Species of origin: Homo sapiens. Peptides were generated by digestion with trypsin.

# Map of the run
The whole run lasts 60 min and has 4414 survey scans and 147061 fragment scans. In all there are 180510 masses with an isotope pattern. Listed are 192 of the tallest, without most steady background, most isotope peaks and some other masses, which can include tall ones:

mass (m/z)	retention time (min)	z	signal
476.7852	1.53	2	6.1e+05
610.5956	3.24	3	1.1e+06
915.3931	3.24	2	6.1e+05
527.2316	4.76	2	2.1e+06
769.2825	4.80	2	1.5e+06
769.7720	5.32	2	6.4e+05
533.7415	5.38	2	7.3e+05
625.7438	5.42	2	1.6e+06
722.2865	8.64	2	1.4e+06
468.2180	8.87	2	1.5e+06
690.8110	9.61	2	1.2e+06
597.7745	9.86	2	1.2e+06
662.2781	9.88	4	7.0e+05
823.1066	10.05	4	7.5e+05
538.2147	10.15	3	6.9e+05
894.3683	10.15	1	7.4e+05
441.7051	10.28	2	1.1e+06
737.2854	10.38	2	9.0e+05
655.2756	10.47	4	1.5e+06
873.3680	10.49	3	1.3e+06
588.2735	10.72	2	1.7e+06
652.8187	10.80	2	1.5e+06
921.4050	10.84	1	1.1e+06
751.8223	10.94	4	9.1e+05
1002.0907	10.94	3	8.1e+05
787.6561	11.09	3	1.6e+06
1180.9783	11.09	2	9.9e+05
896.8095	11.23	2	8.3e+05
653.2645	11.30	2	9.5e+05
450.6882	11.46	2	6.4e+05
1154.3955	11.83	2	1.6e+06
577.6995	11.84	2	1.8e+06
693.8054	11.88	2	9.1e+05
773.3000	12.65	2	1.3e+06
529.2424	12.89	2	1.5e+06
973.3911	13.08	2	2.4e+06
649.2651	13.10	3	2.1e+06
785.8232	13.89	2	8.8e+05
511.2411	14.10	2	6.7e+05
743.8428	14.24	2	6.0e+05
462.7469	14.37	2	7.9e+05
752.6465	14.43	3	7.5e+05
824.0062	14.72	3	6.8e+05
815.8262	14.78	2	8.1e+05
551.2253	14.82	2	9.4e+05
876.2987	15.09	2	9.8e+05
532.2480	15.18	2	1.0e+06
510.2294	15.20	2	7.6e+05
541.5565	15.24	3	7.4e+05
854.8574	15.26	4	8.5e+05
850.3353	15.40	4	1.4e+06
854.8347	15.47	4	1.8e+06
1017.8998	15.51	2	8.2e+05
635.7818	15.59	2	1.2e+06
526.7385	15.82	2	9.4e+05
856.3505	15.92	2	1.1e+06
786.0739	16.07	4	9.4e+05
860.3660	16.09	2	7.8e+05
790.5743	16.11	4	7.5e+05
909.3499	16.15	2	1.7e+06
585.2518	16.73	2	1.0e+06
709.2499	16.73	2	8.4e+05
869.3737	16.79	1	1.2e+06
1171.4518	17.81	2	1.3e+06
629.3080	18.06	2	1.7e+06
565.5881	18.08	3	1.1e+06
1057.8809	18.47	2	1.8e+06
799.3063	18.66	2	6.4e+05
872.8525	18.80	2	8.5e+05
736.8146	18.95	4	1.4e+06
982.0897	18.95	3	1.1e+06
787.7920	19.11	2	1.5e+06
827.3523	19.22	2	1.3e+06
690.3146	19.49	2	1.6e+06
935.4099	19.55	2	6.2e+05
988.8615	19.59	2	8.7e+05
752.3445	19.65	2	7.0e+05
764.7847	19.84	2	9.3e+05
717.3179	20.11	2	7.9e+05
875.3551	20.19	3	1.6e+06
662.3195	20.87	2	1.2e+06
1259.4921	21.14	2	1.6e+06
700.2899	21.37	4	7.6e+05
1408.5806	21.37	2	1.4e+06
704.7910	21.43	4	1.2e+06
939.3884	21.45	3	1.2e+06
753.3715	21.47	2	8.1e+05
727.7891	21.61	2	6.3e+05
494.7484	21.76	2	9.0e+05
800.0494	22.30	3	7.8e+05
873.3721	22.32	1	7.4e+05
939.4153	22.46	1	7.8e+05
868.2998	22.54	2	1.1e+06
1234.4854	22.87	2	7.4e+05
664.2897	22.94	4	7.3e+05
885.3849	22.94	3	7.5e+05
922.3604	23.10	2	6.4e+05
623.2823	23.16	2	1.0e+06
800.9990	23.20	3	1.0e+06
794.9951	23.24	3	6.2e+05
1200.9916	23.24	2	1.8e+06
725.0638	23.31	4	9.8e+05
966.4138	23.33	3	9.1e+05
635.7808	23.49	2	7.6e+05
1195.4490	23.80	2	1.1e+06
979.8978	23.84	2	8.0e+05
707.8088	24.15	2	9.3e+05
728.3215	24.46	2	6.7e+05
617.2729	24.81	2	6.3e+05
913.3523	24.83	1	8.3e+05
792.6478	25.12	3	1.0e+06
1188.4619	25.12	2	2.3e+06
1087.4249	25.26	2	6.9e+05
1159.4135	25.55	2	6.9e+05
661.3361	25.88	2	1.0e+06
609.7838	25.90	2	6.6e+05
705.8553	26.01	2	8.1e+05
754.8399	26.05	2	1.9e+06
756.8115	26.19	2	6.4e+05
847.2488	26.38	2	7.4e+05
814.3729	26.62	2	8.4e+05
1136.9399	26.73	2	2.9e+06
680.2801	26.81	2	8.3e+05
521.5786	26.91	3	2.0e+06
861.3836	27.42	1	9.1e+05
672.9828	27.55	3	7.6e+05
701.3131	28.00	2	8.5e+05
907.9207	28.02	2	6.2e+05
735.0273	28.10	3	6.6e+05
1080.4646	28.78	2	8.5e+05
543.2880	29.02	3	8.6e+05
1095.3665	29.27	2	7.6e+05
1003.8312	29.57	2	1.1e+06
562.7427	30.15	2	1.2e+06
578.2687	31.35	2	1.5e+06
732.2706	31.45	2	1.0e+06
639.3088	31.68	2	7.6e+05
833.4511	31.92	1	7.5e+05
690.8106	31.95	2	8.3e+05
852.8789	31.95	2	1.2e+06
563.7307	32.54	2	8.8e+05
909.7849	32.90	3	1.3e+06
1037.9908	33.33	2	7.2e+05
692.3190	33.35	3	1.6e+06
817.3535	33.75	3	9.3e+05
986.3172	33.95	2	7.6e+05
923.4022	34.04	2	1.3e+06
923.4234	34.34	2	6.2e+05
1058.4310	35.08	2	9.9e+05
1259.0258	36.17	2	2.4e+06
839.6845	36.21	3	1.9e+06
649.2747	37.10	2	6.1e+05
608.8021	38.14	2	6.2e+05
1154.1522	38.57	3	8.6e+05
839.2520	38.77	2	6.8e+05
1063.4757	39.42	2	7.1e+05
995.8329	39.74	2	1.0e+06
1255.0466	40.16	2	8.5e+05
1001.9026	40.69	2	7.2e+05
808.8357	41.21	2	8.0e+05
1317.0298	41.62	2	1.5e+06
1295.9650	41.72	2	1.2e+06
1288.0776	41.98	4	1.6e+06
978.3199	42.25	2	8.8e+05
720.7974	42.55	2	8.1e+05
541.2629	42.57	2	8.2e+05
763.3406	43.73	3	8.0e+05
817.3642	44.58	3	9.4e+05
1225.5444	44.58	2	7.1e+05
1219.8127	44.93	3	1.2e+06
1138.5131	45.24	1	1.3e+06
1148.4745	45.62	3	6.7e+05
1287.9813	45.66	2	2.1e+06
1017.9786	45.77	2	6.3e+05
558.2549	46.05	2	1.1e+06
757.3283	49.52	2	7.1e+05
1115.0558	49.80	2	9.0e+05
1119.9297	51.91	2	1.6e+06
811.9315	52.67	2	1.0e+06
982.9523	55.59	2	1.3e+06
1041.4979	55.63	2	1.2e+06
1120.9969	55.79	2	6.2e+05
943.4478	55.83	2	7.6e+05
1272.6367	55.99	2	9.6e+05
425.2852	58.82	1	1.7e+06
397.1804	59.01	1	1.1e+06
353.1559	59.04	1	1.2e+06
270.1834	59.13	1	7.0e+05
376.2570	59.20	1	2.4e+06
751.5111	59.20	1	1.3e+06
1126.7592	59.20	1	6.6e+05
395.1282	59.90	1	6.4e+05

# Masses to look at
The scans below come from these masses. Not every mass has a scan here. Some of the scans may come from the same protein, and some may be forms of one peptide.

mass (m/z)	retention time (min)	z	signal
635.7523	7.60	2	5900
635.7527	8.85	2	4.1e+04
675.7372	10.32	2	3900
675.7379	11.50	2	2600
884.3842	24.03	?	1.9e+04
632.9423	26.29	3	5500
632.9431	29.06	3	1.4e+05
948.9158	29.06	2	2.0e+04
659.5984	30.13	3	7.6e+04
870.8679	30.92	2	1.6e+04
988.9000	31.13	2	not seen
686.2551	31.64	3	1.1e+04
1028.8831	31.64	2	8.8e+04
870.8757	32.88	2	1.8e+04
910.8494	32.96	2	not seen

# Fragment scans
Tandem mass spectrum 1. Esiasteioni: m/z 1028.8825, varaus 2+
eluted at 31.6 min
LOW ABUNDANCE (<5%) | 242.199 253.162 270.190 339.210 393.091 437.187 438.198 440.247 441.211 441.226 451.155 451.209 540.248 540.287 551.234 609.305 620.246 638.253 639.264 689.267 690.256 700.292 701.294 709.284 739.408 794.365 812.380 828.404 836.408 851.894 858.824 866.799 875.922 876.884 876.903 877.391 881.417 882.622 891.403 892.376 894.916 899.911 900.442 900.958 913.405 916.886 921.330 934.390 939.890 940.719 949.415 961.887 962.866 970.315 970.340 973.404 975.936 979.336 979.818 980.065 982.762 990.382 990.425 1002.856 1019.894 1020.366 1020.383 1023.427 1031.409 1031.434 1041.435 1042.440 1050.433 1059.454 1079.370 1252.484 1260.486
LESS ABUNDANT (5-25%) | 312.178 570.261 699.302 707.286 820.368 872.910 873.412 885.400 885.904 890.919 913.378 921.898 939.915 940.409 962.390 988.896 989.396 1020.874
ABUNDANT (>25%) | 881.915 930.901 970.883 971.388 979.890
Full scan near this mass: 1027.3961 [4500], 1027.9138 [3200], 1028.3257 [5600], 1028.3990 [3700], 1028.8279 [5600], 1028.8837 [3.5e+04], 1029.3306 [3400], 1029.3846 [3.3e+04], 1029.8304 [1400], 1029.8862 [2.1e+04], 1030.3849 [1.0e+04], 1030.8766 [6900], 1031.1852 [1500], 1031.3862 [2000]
Interpretation: RLS(+79.97)NSS(+79.97)LC(+57.02)S(+79.97)IEEEHR (90%) or RLS(+79.97)NS(+79.97)SLC(+57.02)S(+79.97)IEEEHR (10%)
The doubt is over which residue is modified.
Protein: Ral GTPase-activating protein subunit alpha-2 (RALGAPA2, Q2PPJ7)
Matched peaks (top candidate): y2 (312.178) | y3 (441.226) | y4 (570.261) | y5 (699.302) | y6 (812.380) | y9 (1252.484) | b2 (270.190) | b3 (437.187) | b4 (551.234) | b5 (638.253) | y6-18 (794.365) | y7-98 (881.417) | y7-98(2+) (441.211) | y8-98 (1041.435) | b2-17 (253.162) | b3-98 (339.210) | b5-98 (540.287) | b5-18 (620.246) | b6-98 (707.286) | b7-98 (820.368) | b7-17(2+) (451.155) | b10-98 (1260.486) | a2 (242.199) | parent-98(2+) (979.890) | parent-18(2+) (1019.894) | parent-17(2+) (1020.366)

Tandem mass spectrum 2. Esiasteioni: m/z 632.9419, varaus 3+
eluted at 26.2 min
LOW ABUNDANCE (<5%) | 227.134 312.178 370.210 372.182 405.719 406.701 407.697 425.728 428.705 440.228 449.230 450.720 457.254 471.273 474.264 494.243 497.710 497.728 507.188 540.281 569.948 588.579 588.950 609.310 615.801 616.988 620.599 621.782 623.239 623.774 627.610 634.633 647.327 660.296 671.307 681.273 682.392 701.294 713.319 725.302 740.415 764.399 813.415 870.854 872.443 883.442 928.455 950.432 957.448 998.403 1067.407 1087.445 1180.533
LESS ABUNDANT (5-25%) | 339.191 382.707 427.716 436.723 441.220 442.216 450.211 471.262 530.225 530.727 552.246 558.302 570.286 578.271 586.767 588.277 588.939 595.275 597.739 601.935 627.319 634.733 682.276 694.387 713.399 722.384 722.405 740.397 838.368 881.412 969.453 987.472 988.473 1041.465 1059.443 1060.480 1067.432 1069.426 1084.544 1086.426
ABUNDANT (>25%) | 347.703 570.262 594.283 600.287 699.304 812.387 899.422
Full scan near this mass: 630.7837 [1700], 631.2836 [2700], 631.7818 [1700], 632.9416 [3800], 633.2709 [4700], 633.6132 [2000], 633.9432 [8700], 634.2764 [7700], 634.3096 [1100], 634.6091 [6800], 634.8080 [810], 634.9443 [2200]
Compared with scan 1, the neutral mass is about 159.95 Da lighter. Recurring here: scan 1's y2, y3, y4, y5 and y6.
Interpretation: RLSNSS(+79.97)LC(+57.02)SIEEEHR (80%) or RLSNS(+79.97)SLC(+57.02)SIEEEHR (15%)
The doubt is over which residue is modified.
Protein: Ral GTPase-activating protein subunit alpha-2 (RALGAPA2, Q2PPJ7)
Matched peaks (top candidate): y2 (312.178) | y3 (441.220) | y4 (570.262) | y5 (699.304) | y6 (812.387) | y6(2+) (406.701) | y7 (899.422) | y7(2+) (450.211) | y8 (1059.443) | y8(2+) (530.225) | y9(2+) (586.767) | y14(2+) (870.854) | b4 (471.273) | b5 (558.302) | b6 (725.302) | b7 (838.368) | b8 (998.403) | y4-18 (552.246) | y5-17 (682.276) | y7-18 (881.412) | b4-18(2+) (227.134) | b5-18 (540.281) | b6-98 (627.319) | b7-98 (740.397) | b8-98(2+) (450.720) | b9-98 (987.472) | b9-18 (1067.432) | b9-98(2+) (494.243) | b10-18 (1180.533) | parent-98(3+) (600.287) | y8(2+) iso1 (530.727) | b9-98 iso1 (988.473)

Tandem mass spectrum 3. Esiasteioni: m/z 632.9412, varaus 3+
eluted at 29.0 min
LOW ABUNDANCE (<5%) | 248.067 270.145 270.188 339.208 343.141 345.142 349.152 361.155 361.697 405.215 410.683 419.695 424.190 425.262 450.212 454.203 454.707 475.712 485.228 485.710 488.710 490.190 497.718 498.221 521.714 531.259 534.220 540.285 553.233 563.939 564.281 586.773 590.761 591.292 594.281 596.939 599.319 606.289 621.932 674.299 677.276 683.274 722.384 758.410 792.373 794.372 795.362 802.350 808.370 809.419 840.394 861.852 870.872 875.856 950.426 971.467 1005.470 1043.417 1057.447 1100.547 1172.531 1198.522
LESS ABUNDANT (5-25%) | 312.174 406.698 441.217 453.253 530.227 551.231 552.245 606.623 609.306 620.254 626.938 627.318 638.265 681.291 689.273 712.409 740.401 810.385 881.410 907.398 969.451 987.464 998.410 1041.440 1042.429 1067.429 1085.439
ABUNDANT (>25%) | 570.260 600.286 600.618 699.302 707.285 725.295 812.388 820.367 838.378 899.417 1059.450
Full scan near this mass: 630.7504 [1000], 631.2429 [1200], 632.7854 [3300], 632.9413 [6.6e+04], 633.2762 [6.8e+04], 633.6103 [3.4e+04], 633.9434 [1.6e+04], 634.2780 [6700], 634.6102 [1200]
Compared with scan 1, this peptide measures about 159.95 Da lighter. The peaks in common include scan 1's b2, b4, b5, y2, y3, y4, y5 and y6.
Interpretation: RLS(+79.97)NSSLC(+57.02)SIEEEHR (99%)
Protein: Ral GTPase-activating protein subunit alpha-2 (RALGAPA2, Q2PPJ7)
Matched peaks: y2 (312.174) | y3 (441.217) | y4 (570.260) | y5 (699.302) | y6 (812.388) | y6(2+) (406.698) | y7 (899.417) | y7(2+) (450.212) | y8 (1059.450) | y8(2+) (530.227) | y9 (1172.531) | y9(2+) (586.773) | y14(2+) (870.872) | b2 (270.188) | b4 (551.231) | b5 (638.265) | b6 (725.295) | b7 (838.378) | b7(2+) (419.695) | b8 (998.410) | b9 (1085.439) | b10 (1198.522) | b14(2+) (861.852) | y3-17 (424.190) | y4-18 (552.245) | y4-17 (553.233) | y5-18 (681.291) | y6-18 (794.372) | y6-17 (795.362) | y7-18 (881.410) | y8-18 (1041.440) | y8-17 (1042.429) | y8-17(2+) (521.714) | b3-98 (339.208) | b4-98 (453.253) | b5-98 (540.285) | b5-18 (620.254) | b6-98 (627.318) | b6-18 (707.285) | b7-98 (740.401) | b7-18 (820.367) | b7-18(2+) (410.683) | b9-98 (987.464) | b9-18 (1067.429) | b9-18(2+) (534.220) | b10-98 (1100.547) | b10-18(2+) (590.761) | a7 (810.385) | a9 (1057.447) | parent-98(3+) (600.286) | parent-18(3+) (626.938) | int. C(+57.02)S (248.067) | int. SLC(+57.02)-18 (343.141) | int. SLC(+57.02) (361.155) | parent-98(3+) iso1 (600.618)

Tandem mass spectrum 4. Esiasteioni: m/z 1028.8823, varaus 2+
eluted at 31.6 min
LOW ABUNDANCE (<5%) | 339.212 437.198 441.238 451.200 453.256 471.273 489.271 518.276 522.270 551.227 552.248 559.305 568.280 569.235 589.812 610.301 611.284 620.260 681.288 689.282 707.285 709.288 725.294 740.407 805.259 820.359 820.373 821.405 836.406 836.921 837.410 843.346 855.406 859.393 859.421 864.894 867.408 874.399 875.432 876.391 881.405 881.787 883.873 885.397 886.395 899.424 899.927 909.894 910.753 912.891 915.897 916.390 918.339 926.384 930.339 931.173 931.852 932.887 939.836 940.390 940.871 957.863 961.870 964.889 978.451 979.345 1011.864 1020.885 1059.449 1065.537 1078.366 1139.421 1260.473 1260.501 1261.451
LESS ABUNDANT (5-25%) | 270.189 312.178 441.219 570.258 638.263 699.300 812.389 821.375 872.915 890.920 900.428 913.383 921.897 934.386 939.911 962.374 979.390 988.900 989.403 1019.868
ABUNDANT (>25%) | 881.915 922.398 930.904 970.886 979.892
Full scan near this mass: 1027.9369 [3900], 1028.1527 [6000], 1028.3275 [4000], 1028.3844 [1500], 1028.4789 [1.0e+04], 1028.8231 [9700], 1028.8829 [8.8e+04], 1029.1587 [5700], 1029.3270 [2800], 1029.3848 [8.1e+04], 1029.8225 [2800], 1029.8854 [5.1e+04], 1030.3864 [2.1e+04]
The same precursor as scan 1 and at about the same time. Shared peaks include that scan's b3, b4, b5, y2, y3, y4, y5 and y6.
Interpretation: RLS(+79.97)NSS(+79.97)LC(+57.02)S(+79.97)IEEEHR (65%) or RLS(+79.97)NS(+79.97)SLC(+57.02)S(+79.97)IEEEHR (25%) or RLSNS(+79.97)S(+79.97)LC(+57.02)S(+79.97)IEEEHR (5%)
The doubt is over which residue is modified.
Protein: Ral GTPase-activating protein subunit alpha-2 (RALGAPA2, Q2PPJ7)
Matched peaks (top candidate): y2 (312.178) | y3 (441.219) | y4 (570.258) | y5 (699.300) | y6 (812.389) | y7 (979.390) | y8 (1139.421) | b2 (270.189) | b3 (437.198) | b4 (551.227) | b5 (638.263) | b6 (805.259) | b7 (918.339) | b8 (1078.366) | y4-18 (552.248) | y5-18 (681.288) | y7-98 (881.405) | y7-17 (962.374) | b3-98 (339.212) | b4-98 (453.256) | b5-18 (620.260) | b6-98 (707.285) | b7-98 (820.373) | b10-98 (1260.473) | parent-98(2+) (979.892) | parent-18(2+) (1019.868)

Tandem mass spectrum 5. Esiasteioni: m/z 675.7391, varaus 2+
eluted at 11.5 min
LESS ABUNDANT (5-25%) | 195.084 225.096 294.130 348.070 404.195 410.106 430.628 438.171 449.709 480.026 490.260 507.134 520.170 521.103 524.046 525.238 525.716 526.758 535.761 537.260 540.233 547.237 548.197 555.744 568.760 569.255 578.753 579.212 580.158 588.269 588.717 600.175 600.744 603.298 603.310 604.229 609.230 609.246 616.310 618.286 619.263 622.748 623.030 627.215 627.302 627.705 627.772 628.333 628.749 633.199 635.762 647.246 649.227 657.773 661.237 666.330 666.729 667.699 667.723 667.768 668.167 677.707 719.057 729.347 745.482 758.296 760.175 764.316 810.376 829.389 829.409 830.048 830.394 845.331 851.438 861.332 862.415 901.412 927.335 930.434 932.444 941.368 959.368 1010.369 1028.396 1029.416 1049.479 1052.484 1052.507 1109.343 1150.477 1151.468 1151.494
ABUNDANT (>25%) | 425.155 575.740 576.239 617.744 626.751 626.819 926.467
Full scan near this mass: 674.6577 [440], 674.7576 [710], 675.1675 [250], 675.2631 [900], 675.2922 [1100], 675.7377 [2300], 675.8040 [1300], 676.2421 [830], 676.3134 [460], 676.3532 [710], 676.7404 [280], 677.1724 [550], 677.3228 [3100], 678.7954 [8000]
Interpretation: SHS(+79.97)NSS(+79.97)TLSDR (35%) or SHS(+79.97)NSST(+79.97)LSDR (25%) or SHS(+79.97)NSSTLS(+79.97)DR (15%) or SHS(+79.97)NS(+79.97)STLSDR (10%)
The doubt is over which residue is modified.
Protein: Ral GTPase-activating protein subunit alpha-2 (RALGAPA2, Q2PPJ7)
Matched peaks (top candidate): y4 (490.260) | y6 (758.296) | y7 (845.331) | y8 (959.368) | b2 (225.096) | b6 (760.175) | y8-18 (941.368) | y9-98 (1028.396) | y9-17 (1109.343) | b10-17(2+) (580.158) | parent-98(2+) (626.751) | parent-18(2+) (666.729)

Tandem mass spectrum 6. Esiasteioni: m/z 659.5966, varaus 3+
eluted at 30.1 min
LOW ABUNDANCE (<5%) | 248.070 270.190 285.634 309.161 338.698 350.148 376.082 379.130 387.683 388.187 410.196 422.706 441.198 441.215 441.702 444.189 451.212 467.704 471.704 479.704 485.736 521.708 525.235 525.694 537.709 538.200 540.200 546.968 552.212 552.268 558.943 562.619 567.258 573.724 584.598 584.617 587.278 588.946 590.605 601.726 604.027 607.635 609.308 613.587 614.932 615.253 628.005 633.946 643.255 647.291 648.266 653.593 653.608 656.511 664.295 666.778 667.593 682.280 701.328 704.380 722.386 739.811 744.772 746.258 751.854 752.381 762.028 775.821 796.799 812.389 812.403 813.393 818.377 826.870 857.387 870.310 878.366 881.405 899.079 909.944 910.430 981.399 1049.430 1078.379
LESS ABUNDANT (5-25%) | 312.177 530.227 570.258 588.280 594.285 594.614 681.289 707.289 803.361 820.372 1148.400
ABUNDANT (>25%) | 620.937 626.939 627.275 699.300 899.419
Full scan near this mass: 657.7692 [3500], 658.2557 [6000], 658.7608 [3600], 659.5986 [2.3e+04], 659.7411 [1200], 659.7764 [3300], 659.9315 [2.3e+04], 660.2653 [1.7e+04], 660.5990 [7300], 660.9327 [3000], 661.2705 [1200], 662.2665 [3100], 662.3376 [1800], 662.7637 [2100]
Interpretation: RLS(+79.97)NSS(+79.97)LC(+57.02)SIEEEHR (40%) or RLSNS(+79.97)S(+79.97)LC(+57.02)SIEEEHR (35%) or RLS(+79.97)NS(+79.97)SLC(+57.02)SIEEEHR (25%)
The doubt is over which residue is modified.
Protein: Ral GTPase-activating protein subunit alpha-2 (RALGAPA2, Q2PPJ7)
Matched peaks (top candidate): y2 (312.177) | y3 (441.215) | y4 (570.258) | y4(2+) (285.634) | y5 (699.300) | y6 (812.389) | y7 (899.419) | y8(2+) (530.227) | b2 (270.190) | b8 (1078.379) | y5-18 (681.289) | y5-17 (682.280) | y7-18 (881.405) | y7-17(2+) (441.702) | y8-17(2+) (521.708) | b6-98 (707.289) | b7-98 (820.372) | b9-17 (1148.400) | parent-98(3+) (626.939) | parent-18(3+) (653.593) | int. C(+57.02)S (248.070) | parent-98(3+) iso1 (627.275)

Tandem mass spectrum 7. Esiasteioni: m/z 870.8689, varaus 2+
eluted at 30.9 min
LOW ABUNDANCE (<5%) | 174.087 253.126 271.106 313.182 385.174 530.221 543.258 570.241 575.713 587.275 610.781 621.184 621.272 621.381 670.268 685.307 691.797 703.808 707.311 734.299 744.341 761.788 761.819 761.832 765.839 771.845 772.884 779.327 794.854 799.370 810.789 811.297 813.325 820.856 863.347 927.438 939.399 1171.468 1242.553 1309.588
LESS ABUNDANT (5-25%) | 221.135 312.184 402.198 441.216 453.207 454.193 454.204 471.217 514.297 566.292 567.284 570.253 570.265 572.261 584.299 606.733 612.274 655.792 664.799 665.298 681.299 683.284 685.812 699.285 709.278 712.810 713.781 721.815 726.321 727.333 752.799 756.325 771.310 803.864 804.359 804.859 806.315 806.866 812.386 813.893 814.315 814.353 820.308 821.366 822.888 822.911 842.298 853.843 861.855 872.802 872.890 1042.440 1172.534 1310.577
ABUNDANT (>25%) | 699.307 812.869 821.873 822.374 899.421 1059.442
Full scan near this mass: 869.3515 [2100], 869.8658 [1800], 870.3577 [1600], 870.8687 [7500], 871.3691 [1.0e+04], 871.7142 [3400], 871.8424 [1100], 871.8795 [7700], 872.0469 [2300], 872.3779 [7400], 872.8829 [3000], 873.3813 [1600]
Relative to scan 3, the neutral mass is about 156.08 Da lighter. Shared peaks include scan 3's y3, y4, y5, y6, y7, y8, y8(2+) and y9. Shifted by that mass: that scan's b10 to 1042.440 (b9 here).
Interpretation: LSNSS(+79.97)LC(+57.02)SIEEEHR (99%)
Protein: Ral GTPase-activating protein subunit alpha-2 (RALGAPA2, Q2PPJ7)
Matched peaks: y2 (312.184) | y3 (441.216) | y4 (570.265) | y5 (699.307) | y6 (812.386) | y7 (899.421) | y8 (1059.442) | y8(2+) (530.221) | y9 (1172.534) | y10(2+) (670.268) | y11(2+) (713.781) | y13(2+) (814.315) | b4 (402.198) | b7 (842.298) | b9 (1042.440) | b10 (1171.468) | y5-18 (681.299) | y10-98(2+) (621.272) | y11-98(2+) (664.799) | y12-98(2+) (721.815) | y12-18(2+) (761.788) | b4-17 (385.174) | b5-98 (471.217) | b6-98 (584.299) | b7-98 (744.341) | parent-98(2+) (821.873) | parent-18(2+) (861.855) | y11-98(2+) iso1 (665.298) | parent-98(2+) iso1 (822.374)

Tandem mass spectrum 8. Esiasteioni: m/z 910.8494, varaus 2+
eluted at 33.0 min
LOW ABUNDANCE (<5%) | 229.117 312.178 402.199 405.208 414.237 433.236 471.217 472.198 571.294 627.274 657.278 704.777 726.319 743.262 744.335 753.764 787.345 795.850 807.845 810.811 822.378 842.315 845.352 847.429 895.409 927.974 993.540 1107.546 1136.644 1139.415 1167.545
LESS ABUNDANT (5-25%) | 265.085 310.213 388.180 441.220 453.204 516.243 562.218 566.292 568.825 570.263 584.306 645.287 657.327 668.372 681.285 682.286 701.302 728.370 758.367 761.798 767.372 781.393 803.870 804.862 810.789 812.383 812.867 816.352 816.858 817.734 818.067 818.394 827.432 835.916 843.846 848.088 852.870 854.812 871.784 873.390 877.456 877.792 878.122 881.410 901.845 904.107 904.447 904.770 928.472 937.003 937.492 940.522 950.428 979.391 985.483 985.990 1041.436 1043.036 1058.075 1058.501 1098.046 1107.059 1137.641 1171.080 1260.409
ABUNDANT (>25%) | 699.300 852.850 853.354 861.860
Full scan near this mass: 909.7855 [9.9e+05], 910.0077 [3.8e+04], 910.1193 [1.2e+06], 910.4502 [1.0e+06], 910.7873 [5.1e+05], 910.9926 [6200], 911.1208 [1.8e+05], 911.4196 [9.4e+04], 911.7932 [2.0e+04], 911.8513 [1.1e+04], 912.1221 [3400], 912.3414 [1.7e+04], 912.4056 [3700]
Against scan 7, this peptide measures about 79.96 Da heavier. Recurring here: that scan's b4, b7, y2, y3, y4, y5 and y6. Moved by the same mass, divided by the ion's charge: that scan's y7 to 979.391, y8 to 1139.415, y11(2+) to 753.764.
Interpretation: LSNSS(+79.97)LC(+57.02)S(+79.97)IEEEHR (85%) or LSNS(+79.97)SLC(+57.02)S(+79.97)IEEEHR (10%)
The doubt is over which residue is modified.
Protein: Ral GTPase-activating protein subunit alpha-2 (RALGAPA2, Q2PPJ7)
Matched peaks (top candidate): y2 (312.178) | y3 (441.220) | y4 (570.263) | y5 (699.300) | y6 (812.383) | y7 (979.391) | y8 (1139.415) | y11(2+) (753.764) | y12(2+) (810.789) | b4 (402.199) | b6 (682.286) | b7 (842.315) | y5-18 (681.285) | y7-98 (881.410) | y8-98 (1041.436) | y11-98(2+) (704.777) | y12-98(2+) (761.798) | b5-98 (471.217) | b6-98 (584.306) | b7-98 (744.335) | parent-98(2+) (861.860) | parent-18(2+) (901.845)

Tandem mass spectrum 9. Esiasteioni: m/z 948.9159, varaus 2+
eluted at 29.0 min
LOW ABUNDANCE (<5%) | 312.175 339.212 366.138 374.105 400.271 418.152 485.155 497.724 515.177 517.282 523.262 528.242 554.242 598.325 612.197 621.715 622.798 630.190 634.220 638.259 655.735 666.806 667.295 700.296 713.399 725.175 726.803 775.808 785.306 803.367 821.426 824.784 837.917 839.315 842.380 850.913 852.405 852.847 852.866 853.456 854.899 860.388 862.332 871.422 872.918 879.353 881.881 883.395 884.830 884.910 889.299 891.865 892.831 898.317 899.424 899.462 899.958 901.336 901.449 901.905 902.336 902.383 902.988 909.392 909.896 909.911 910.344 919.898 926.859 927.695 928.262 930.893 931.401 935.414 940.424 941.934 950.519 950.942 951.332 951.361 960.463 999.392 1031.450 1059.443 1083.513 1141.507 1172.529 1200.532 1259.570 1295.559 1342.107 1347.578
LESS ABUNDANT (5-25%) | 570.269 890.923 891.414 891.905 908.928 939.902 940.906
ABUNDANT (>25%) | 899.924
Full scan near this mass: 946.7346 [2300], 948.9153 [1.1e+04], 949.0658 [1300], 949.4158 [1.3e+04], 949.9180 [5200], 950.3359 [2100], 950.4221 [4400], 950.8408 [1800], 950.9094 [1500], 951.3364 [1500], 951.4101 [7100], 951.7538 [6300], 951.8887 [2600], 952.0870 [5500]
The same neutral mass as scan 3, at another charge and at about the same time. The peaks in common include scan 3's b5, y2, y4, y7, y8 and y9.
Interpretation: RLS(+79.97)NSSLC(+57.02)SIEEEHR (55%) or RLSNS(+79.97)SLC(+57.02)SIEEEHR (40%)
The doubt is over which residue is modified.
Protein: Ral GTPase-activating protein subunit alpha-2 (RALGAPA2, Q2PPJ7)
Matched peaks (top candidate): y2 (312.175) | y4 (570.269) | y7 (899.424) | y8 (1059.443) | y9 (1172.529) | y10 (1259.570) | b5 (638.259) | y14-17(2+) (862.332) | b3-98 (339.212) | b14-18(2+) (852.847) | parent-98(2+) (899.924) | parent-18(2+) (939.902)

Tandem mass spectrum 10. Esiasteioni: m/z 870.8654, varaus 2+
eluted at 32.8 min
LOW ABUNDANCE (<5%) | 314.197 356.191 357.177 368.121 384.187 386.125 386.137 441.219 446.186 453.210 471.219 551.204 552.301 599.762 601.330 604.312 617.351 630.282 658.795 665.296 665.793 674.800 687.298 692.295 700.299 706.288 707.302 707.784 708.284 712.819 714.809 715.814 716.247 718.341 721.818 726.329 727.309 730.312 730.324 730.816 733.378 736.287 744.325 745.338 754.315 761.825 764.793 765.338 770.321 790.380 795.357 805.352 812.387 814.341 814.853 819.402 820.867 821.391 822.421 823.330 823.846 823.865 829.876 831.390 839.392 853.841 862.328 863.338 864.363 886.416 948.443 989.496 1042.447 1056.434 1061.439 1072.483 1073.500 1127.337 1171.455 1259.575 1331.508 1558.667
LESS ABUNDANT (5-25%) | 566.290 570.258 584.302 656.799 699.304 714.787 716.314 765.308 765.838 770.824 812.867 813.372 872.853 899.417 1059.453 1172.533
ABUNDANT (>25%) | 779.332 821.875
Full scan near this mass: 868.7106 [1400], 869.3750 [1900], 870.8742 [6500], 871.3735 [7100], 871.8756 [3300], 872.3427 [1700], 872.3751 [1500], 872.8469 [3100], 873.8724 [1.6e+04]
The same precursor as scan 7, but 2 min later. A modification may sit on another residue here, which would move the fragments between the two sites. Recurring here: scan 7's b10, y3, y4, y5, y6, y7, y8 and y9.
Interpretation: LSNS(+79.97)SLC(+57.02)SIEEEHR (65%) or LS(+79.97)NSSLC(+57.02)SIEEEHR (30%)
The doubt is over which residue is modified.
Protein: Ral GTPase-activating protein subunit alpha-2 (RALGAPA2, Q2PPJ7)
Matched peaks (top candidate): y3 (441.219) | y4 (570.258) | y5 (699.304) | y6 (812.387) | y7 (899.417) | y8 (1059.453) | y9 (1172.533) | y10 (1259.575) | y10(2+) (630.282) | y13(2+) (814.341) | b9 (1042.447) | b10 (1171.455) | y6-17 (795.357) | y12-98(2+) (721.818) | y13-98(2+) (765.338) | b4-98 (384.187) | b5-98 (471.219) | b6-98 (584.302) | b7-98 (744.325) | b10-98 (1073.500) | parent-98(2+) (821.875) | int. S(+79.97)SL (368.121)

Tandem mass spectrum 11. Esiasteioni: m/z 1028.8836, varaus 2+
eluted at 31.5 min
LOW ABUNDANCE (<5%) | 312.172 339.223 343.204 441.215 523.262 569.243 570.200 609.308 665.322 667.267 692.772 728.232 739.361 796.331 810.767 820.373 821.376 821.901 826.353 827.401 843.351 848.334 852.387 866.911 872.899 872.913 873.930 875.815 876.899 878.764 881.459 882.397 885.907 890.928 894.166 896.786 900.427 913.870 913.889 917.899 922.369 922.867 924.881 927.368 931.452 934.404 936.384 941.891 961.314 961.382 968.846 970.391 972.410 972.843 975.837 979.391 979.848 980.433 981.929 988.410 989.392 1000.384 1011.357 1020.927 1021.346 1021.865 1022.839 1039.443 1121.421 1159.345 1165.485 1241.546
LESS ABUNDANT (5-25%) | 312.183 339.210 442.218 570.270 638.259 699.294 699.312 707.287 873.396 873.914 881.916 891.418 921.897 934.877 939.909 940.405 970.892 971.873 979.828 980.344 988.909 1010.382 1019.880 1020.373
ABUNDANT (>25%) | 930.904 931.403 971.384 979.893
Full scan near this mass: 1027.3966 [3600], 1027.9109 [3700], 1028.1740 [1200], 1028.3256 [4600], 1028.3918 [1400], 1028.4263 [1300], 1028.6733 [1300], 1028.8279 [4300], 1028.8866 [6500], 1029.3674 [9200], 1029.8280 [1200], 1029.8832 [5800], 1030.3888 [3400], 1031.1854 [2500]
Interpretation: RLS(+79.97)NSS(+79.97)LC(+57.02)S(+79.97)IEEEHR (40%) or RLSNS(+79.97)S(+79.97)LC(+57.02)S(+79.97)IEEEHR (25%) or RLS(+79.97)NS(+79.97)SLC(+57.02)S(+79.97)IEEEHR (15%)
The doubt is over which residue is modified.
Protein: Ral GTPase-activating protein subunit alpha-2 (RALGAPA2, Q2PPJ7)
Matched peaks (top candidate): y2 (312.183) | y3 (441.215) | y4 (570.270) | y5 (699.312) | y7 (979.391) | b5 (638.259) | y7-18 (961.382) | y8-18 (1121.421) | b3-98 (339.210) | b6-98 (707.287) | b7-98 (820.373) | parent-98(2+) (979.893) | parent-18(2+) (1019.880) | parent-17(2+) (1020.373)

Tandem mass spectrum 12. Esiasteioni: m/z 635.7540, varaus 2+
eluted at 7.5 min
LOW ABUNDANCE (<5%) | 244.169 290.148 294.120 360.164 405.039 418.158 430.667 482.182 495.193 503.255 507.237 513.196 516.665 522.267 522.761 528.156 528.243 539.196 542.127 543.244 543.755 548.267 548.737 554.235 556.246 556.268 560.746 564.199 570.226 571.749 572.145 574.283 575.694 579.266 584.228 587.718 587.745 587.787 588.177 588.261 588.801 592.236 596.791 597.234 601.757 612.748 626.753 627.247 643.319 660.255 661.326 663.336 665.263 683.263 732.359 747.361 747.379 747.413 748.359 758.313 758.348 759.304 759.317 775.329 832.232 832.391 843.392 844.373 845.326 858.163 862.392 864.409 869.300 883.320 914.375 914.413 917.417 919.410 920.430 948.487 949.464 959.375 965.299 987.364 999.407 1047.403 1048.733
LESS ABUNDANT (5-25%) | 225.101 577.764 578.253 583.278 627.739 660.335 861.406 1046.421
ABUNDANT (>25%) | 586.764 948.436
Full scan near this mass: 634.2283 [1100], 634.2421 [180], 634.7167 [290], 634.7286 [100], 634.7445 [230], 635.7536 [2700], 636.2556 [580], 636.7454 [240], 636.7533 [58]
Interpretation: SHSNSSTLS(+79.97)DR (85%) or SHSNSS(+79.97)TLSDR (10%)
The doubt is over which residue is modified.
Protein: Ral GTPase-activating protein subunit alpha-2 (RALGAPA2, Q2PPJ7)
Matched peaks (top candidate): y2 (290.148) | y4 (570.226) | y6 (758.313) | y7 (845.326) | y8 (959.375) | y9 (1046.421) | y10(2+) (592.236) | b2 (225.101) | b5 (513.196) | y6-98 (660.335) | y7-98 (747.361) | y8-98 (861.406) | y9-98 (948.436) | y10-98(2+) (543.244) | b3-18 (294.120) | b5-18 (495.193) | b7-18 (683.263) | b9-18(2+) (482.182) | parent-98(2+) (586.764) | parent-18(2+) (626.753) | parent-17(2+) (627.247)

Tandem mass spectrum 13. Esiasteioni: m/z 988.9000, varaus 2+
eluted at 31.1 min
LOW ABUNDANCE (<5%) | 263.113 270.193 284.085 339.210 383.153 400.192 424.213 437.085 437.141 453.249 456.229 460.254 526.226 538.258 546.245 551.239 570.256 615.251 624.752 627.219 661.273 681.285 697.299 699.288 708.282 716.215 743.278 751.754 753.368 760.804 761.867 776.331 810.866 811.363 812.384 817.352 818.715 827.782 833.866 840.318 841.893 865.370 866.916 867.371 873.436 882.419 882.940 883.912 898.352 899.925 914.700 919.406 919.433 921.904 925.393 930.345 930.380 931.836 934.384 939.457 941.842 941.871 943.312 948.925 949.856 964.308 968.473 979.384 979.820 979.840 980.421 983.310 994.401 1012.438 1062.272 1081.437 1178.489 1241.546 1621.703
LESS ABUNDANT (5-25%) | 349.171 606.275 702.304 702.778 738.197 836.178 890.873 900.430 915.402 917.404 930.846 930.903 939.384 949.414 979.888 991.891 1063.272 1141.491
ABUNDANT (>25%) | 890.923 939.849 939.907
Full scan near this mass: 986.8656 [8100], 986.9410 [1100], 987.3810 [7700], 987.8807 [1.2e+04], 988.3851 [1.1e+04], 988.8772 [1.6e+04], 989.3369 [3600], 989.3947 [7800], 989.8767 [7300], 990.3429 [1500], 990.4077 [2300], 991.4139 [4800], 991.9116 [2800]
Relative to scan 1, this peptide measures about 79.96 Da lighter. Recurring here: that scan's b2, b4, y4 and y6.
Interpretation: RLS(+79.97)NSSLC(+57.02)S(+79.97)IEEEHR (80%) or RLSNS(+79.97)SLC(+57.02)S(+79.97)IEEEHR (15%)
The doubt is over which residue is modified.
Protein: Ral GTPase-activating protein subunit alpha-2 (RALGAPA2, Q2PPJ7)
Matched peaks (top candidate): y4 (570.256) | y6 (812.384) | y7 (979.384) | b2 (270.193) | b4 (551.239) | y5-18 (681.285) | y10-98 (1241.546) | y10-18(2+) (661.273) | b3-98 (339.210) | b4-98 (453.249) | b6-17 (708.282) | b8-98 (900.430) | b8-18 (980.421) | parent-98(2+) (939.907) | parent-18(2+) (979.888)

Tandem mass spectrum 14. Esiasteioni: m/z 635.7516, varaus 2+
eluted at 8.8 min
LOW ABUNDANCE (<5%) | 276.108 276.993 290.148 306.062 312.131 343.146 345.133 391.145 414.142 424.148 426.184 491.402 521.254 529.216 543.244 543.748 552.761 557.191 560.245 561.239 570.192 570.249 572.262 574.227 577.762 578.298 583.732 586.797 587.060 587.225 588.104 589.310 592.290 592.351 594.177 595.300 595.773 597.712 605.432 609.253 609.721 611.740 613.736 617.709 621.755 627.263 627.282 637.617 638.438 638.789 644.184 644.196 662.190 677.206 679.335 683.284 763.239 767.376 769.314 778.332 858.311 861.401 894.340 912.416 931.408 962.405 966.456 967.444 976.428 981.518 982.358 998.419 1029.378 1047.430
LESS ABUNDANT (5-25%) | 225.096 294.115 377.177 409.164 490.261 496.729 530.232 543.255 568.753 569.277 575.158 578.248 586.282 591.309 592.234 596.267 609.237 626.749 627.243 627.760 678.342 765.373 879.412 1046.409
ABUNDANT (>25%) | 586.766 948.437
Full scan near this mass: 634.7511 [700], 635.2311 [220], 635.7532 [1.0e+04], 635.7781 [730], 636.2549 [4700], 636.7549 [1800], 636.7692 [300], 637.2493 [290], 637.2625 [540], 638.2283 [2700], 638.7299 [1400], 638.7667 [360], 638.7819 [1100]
The same precursor as scan 12. A modification may sit on another residue here, which would move the fragments between the two sites. Shared peaks include scan 12's b2, y2, y9 and y10(2+).
Interpretation: SHS(+79.97)NSSTLSDR (98%)
Protein: Ral GTPase-activating protein subunit alpha-2 (RALGAPA2, Q2PPJ7)
Matched peaks: y2 (290.148) | y3 (377.177) | y4 (490.261) | y5 (591.309) | y6 (678.342) | y7 (765.373) | y8 (879.412) | y9 (1046.409) | y10(2+) (592.234) | b2 (225.096) | b8 (894.340) | y8-18 (861.401) | y9-98 (948.437) | y9-17 (1029.378) | y10-98(2+) (543.255) | y10-17(2+) (583.732) | b3-98 (294.115) | b5-18 (575.158) | b6-18 (662.190) | b7-98 (683.284) | b7-18 (763.239) | b10-98 (998.419) | parent-98(2+) (586.766) | parent-18(2+) (626.749) | parent-17(2+) (627.243)

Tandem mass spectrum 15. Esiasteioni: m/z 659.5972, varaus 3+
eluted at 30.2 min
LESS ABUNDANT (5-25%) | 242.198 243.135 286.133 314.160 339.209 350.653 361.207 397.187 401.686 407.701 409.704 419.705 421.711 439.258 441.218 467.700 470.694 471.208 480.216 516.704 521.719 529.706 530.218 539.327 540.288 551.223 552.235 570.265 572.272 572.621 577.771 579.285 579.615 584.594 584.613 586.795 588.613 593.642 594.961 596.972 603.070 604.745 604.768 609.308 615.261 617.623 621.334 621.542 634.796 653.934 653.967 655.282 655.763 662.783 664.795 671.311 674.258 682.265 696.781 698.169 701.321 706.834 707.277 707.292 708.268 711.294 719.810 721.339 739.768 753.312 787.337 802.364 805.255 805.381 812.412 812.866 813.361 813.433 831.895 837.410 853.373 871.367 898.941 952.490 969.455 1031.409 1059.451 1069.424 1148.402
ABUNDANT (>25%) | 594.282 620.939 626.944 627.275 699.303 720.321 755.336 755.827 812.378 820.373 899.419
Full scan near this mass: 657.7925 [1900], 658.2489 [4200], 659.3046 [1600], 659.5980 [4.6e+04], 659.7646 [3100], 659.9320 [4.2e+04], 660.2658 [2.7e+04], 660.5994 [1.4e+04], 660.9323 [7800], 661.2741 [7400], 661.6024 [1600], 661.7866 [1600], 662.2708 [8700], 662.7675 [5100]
Compared with scan 3, this peptide measures about 79.97 Da heavier. Recurring here: that scan's b4, y3, y4, y5, y6, y7 and y8. Moved by the same mass: that scan's b6 to 805.255.
Interpretation: RLS(+79.97)NSS(+79.97)LC(+57.02)SIEEEHR (75%) or RLS(+79.97)NS(+79.97)SLC(+57.02)SIEEEHR (10%) or RLSNS(+79.97)S(+79.97)LC(+57.02)SIEEEHR (10%)
The doubt is over which residue is modified.
Protein: Ral GTPase-activating protein subunit alpha-2 (RALGAPA2, Q2PPJ7)
Matched peaks (top candidate): y3 (441.218) | y4 (570.265) | y5 (699.303) | y6 (812.378) | y7 (899.419) | y8 (1059.451) | b4 (551.223) | b6 (805.255) | y8-17(2+) (521.719) | y9-18(2+) (577.771) | y11-98(2+) (664.795) | b3-98 (339.209) | b5-98 (540.288) | b6-98 (707.292) | b7-98 (820.373) | b9-17 (1148.402) | b11-98(2+) (655.282) | b12-98(2+) (719.810) | a2 (242.198) | parent-98(3+) (626.944) | parent-17(3+) (653.934) | parent-98(3+) iso1 (627.275)

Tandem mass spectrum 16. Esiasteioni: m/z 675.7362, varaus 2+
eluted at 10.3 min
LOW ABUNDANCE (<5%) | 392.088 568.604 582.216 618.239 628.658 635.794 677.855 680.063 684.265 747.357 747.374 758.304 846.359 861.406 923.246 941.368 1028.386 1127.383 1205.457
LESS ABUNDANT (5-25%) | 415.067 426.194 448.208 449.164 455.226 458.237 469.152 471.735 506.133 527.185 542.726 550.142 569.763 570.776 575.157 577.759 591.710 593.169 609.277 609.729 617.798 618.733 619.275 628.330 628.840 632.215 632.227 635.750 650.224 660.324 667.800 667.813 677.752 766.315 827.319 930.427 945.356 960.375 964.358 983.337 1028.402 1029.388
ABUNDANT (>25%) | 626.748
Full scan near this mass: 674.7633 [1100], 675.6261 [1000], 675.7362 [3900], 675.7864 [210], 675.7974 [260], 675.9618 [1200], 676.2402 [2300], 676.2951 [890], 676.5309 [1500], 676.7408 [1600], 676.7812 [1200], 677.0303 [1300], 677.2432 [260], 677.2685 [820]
Interpretation: SHS(+79.97)NSSTLS(+79.97)DR (45%) or S(+79.97)HSNSSTLS(+79.97)DR (15%) or SHS(+79.97)NSST(+79.97)LSDR (10%) or SHS(+79.97)NSS(+79.97)TLSDR (10%)
The doubt is over which residue is modified.
Protein: Ral GTPase-activating protein subunit alpha-2 (RALGAPA2, Q2PPJ7), if the peptide is right
Matched peaks (top candidate): y6 (758.304) | y10(2+) (632.227) | b4 (506.133) | b5 (593.169) | y6-98 (660.324) | y7-98 (747.357) | y7-18 (827.319) | y8-98 (861.406) | y8-18 (941.368) | y9-98 (1028.402) | b5-18 (575.157) | b6-98 (582.216) | parent-98(2+) (626.748)

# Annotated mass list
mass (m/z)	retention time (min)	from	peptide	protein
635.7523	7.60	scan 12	SHSNSSTLS(+79.97)DR (site uncertain)	RALGAPA2
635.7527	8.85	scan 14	SHS(+79.97)NSSTLSDR	RALGAPA2
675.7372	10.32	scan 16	SHS(+79.97)NSSTLS(+79.97)DR (only a guess)	RALGAPA2, if the peptide is right
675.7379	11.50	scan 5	SHS(+79.97)NSS(+79.97)TLSDR (site uncertain)	RALGAPA2
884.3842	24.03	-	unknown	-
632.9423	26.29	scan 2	RLSNSS(+79.97)LC(+57.02)SIEEEHR (site uncertain)	RALGAPA2
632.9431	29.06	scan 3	RLS(+79.97)NSSLC(+57.02)SIEEEHR	RALGAPA2
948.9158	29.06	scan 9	RLS(+79.97)NSSLC(+57.02)SIEEEHR (site uncertain)	RALGAPA2
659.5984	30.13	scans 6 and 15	RLS(+79.97)NSS(+79.97)LC(+57.02)SIEEEHR (site uncertain)	RALGAPA2
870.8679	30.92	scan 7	LSNSS(+79.97)LC(+57.02)SIEEEHR	RALGAPA2
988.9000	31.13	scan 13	RLS(+79.97)NSSLC(+57.02)S(+79.97)IEEEHR (site uncertain)	RALGAPA2
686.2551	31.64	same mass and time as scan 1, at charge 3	RLS(+79.97)NSS(+79.97)LC(+57.02)S(+79.97)IEEEHR (site uncertain)	RALGAPA2
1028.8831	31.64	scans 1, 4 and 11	RLS(+79.97)NSS(+79.97)LC(+57.02)S(+79.97)IEEEHR (site uncertain)	RALGAPA2
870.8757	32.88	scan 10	LSNS(+79.97)SLC(+57.02)SIEEEHR (site uncertain)	RALGAPA2
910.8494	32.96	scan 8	LSNSS(+79.97)LC(+57.02)S(+79.97)IEEEHR (site uncertain)	RALGAPA2

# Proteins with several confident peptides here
- Scans 1, 2, 3, 4, 5, 6, 7, 8, 9, 10, 11, 12, 13, 14 and 15: 3 peptides of Ral GTPase-activating protein subunit alpha-2 (RALGAPA2, Q2PPJ7). These scans cover residues 360-385 of its 1873 residues. Scan 16 may belong here too.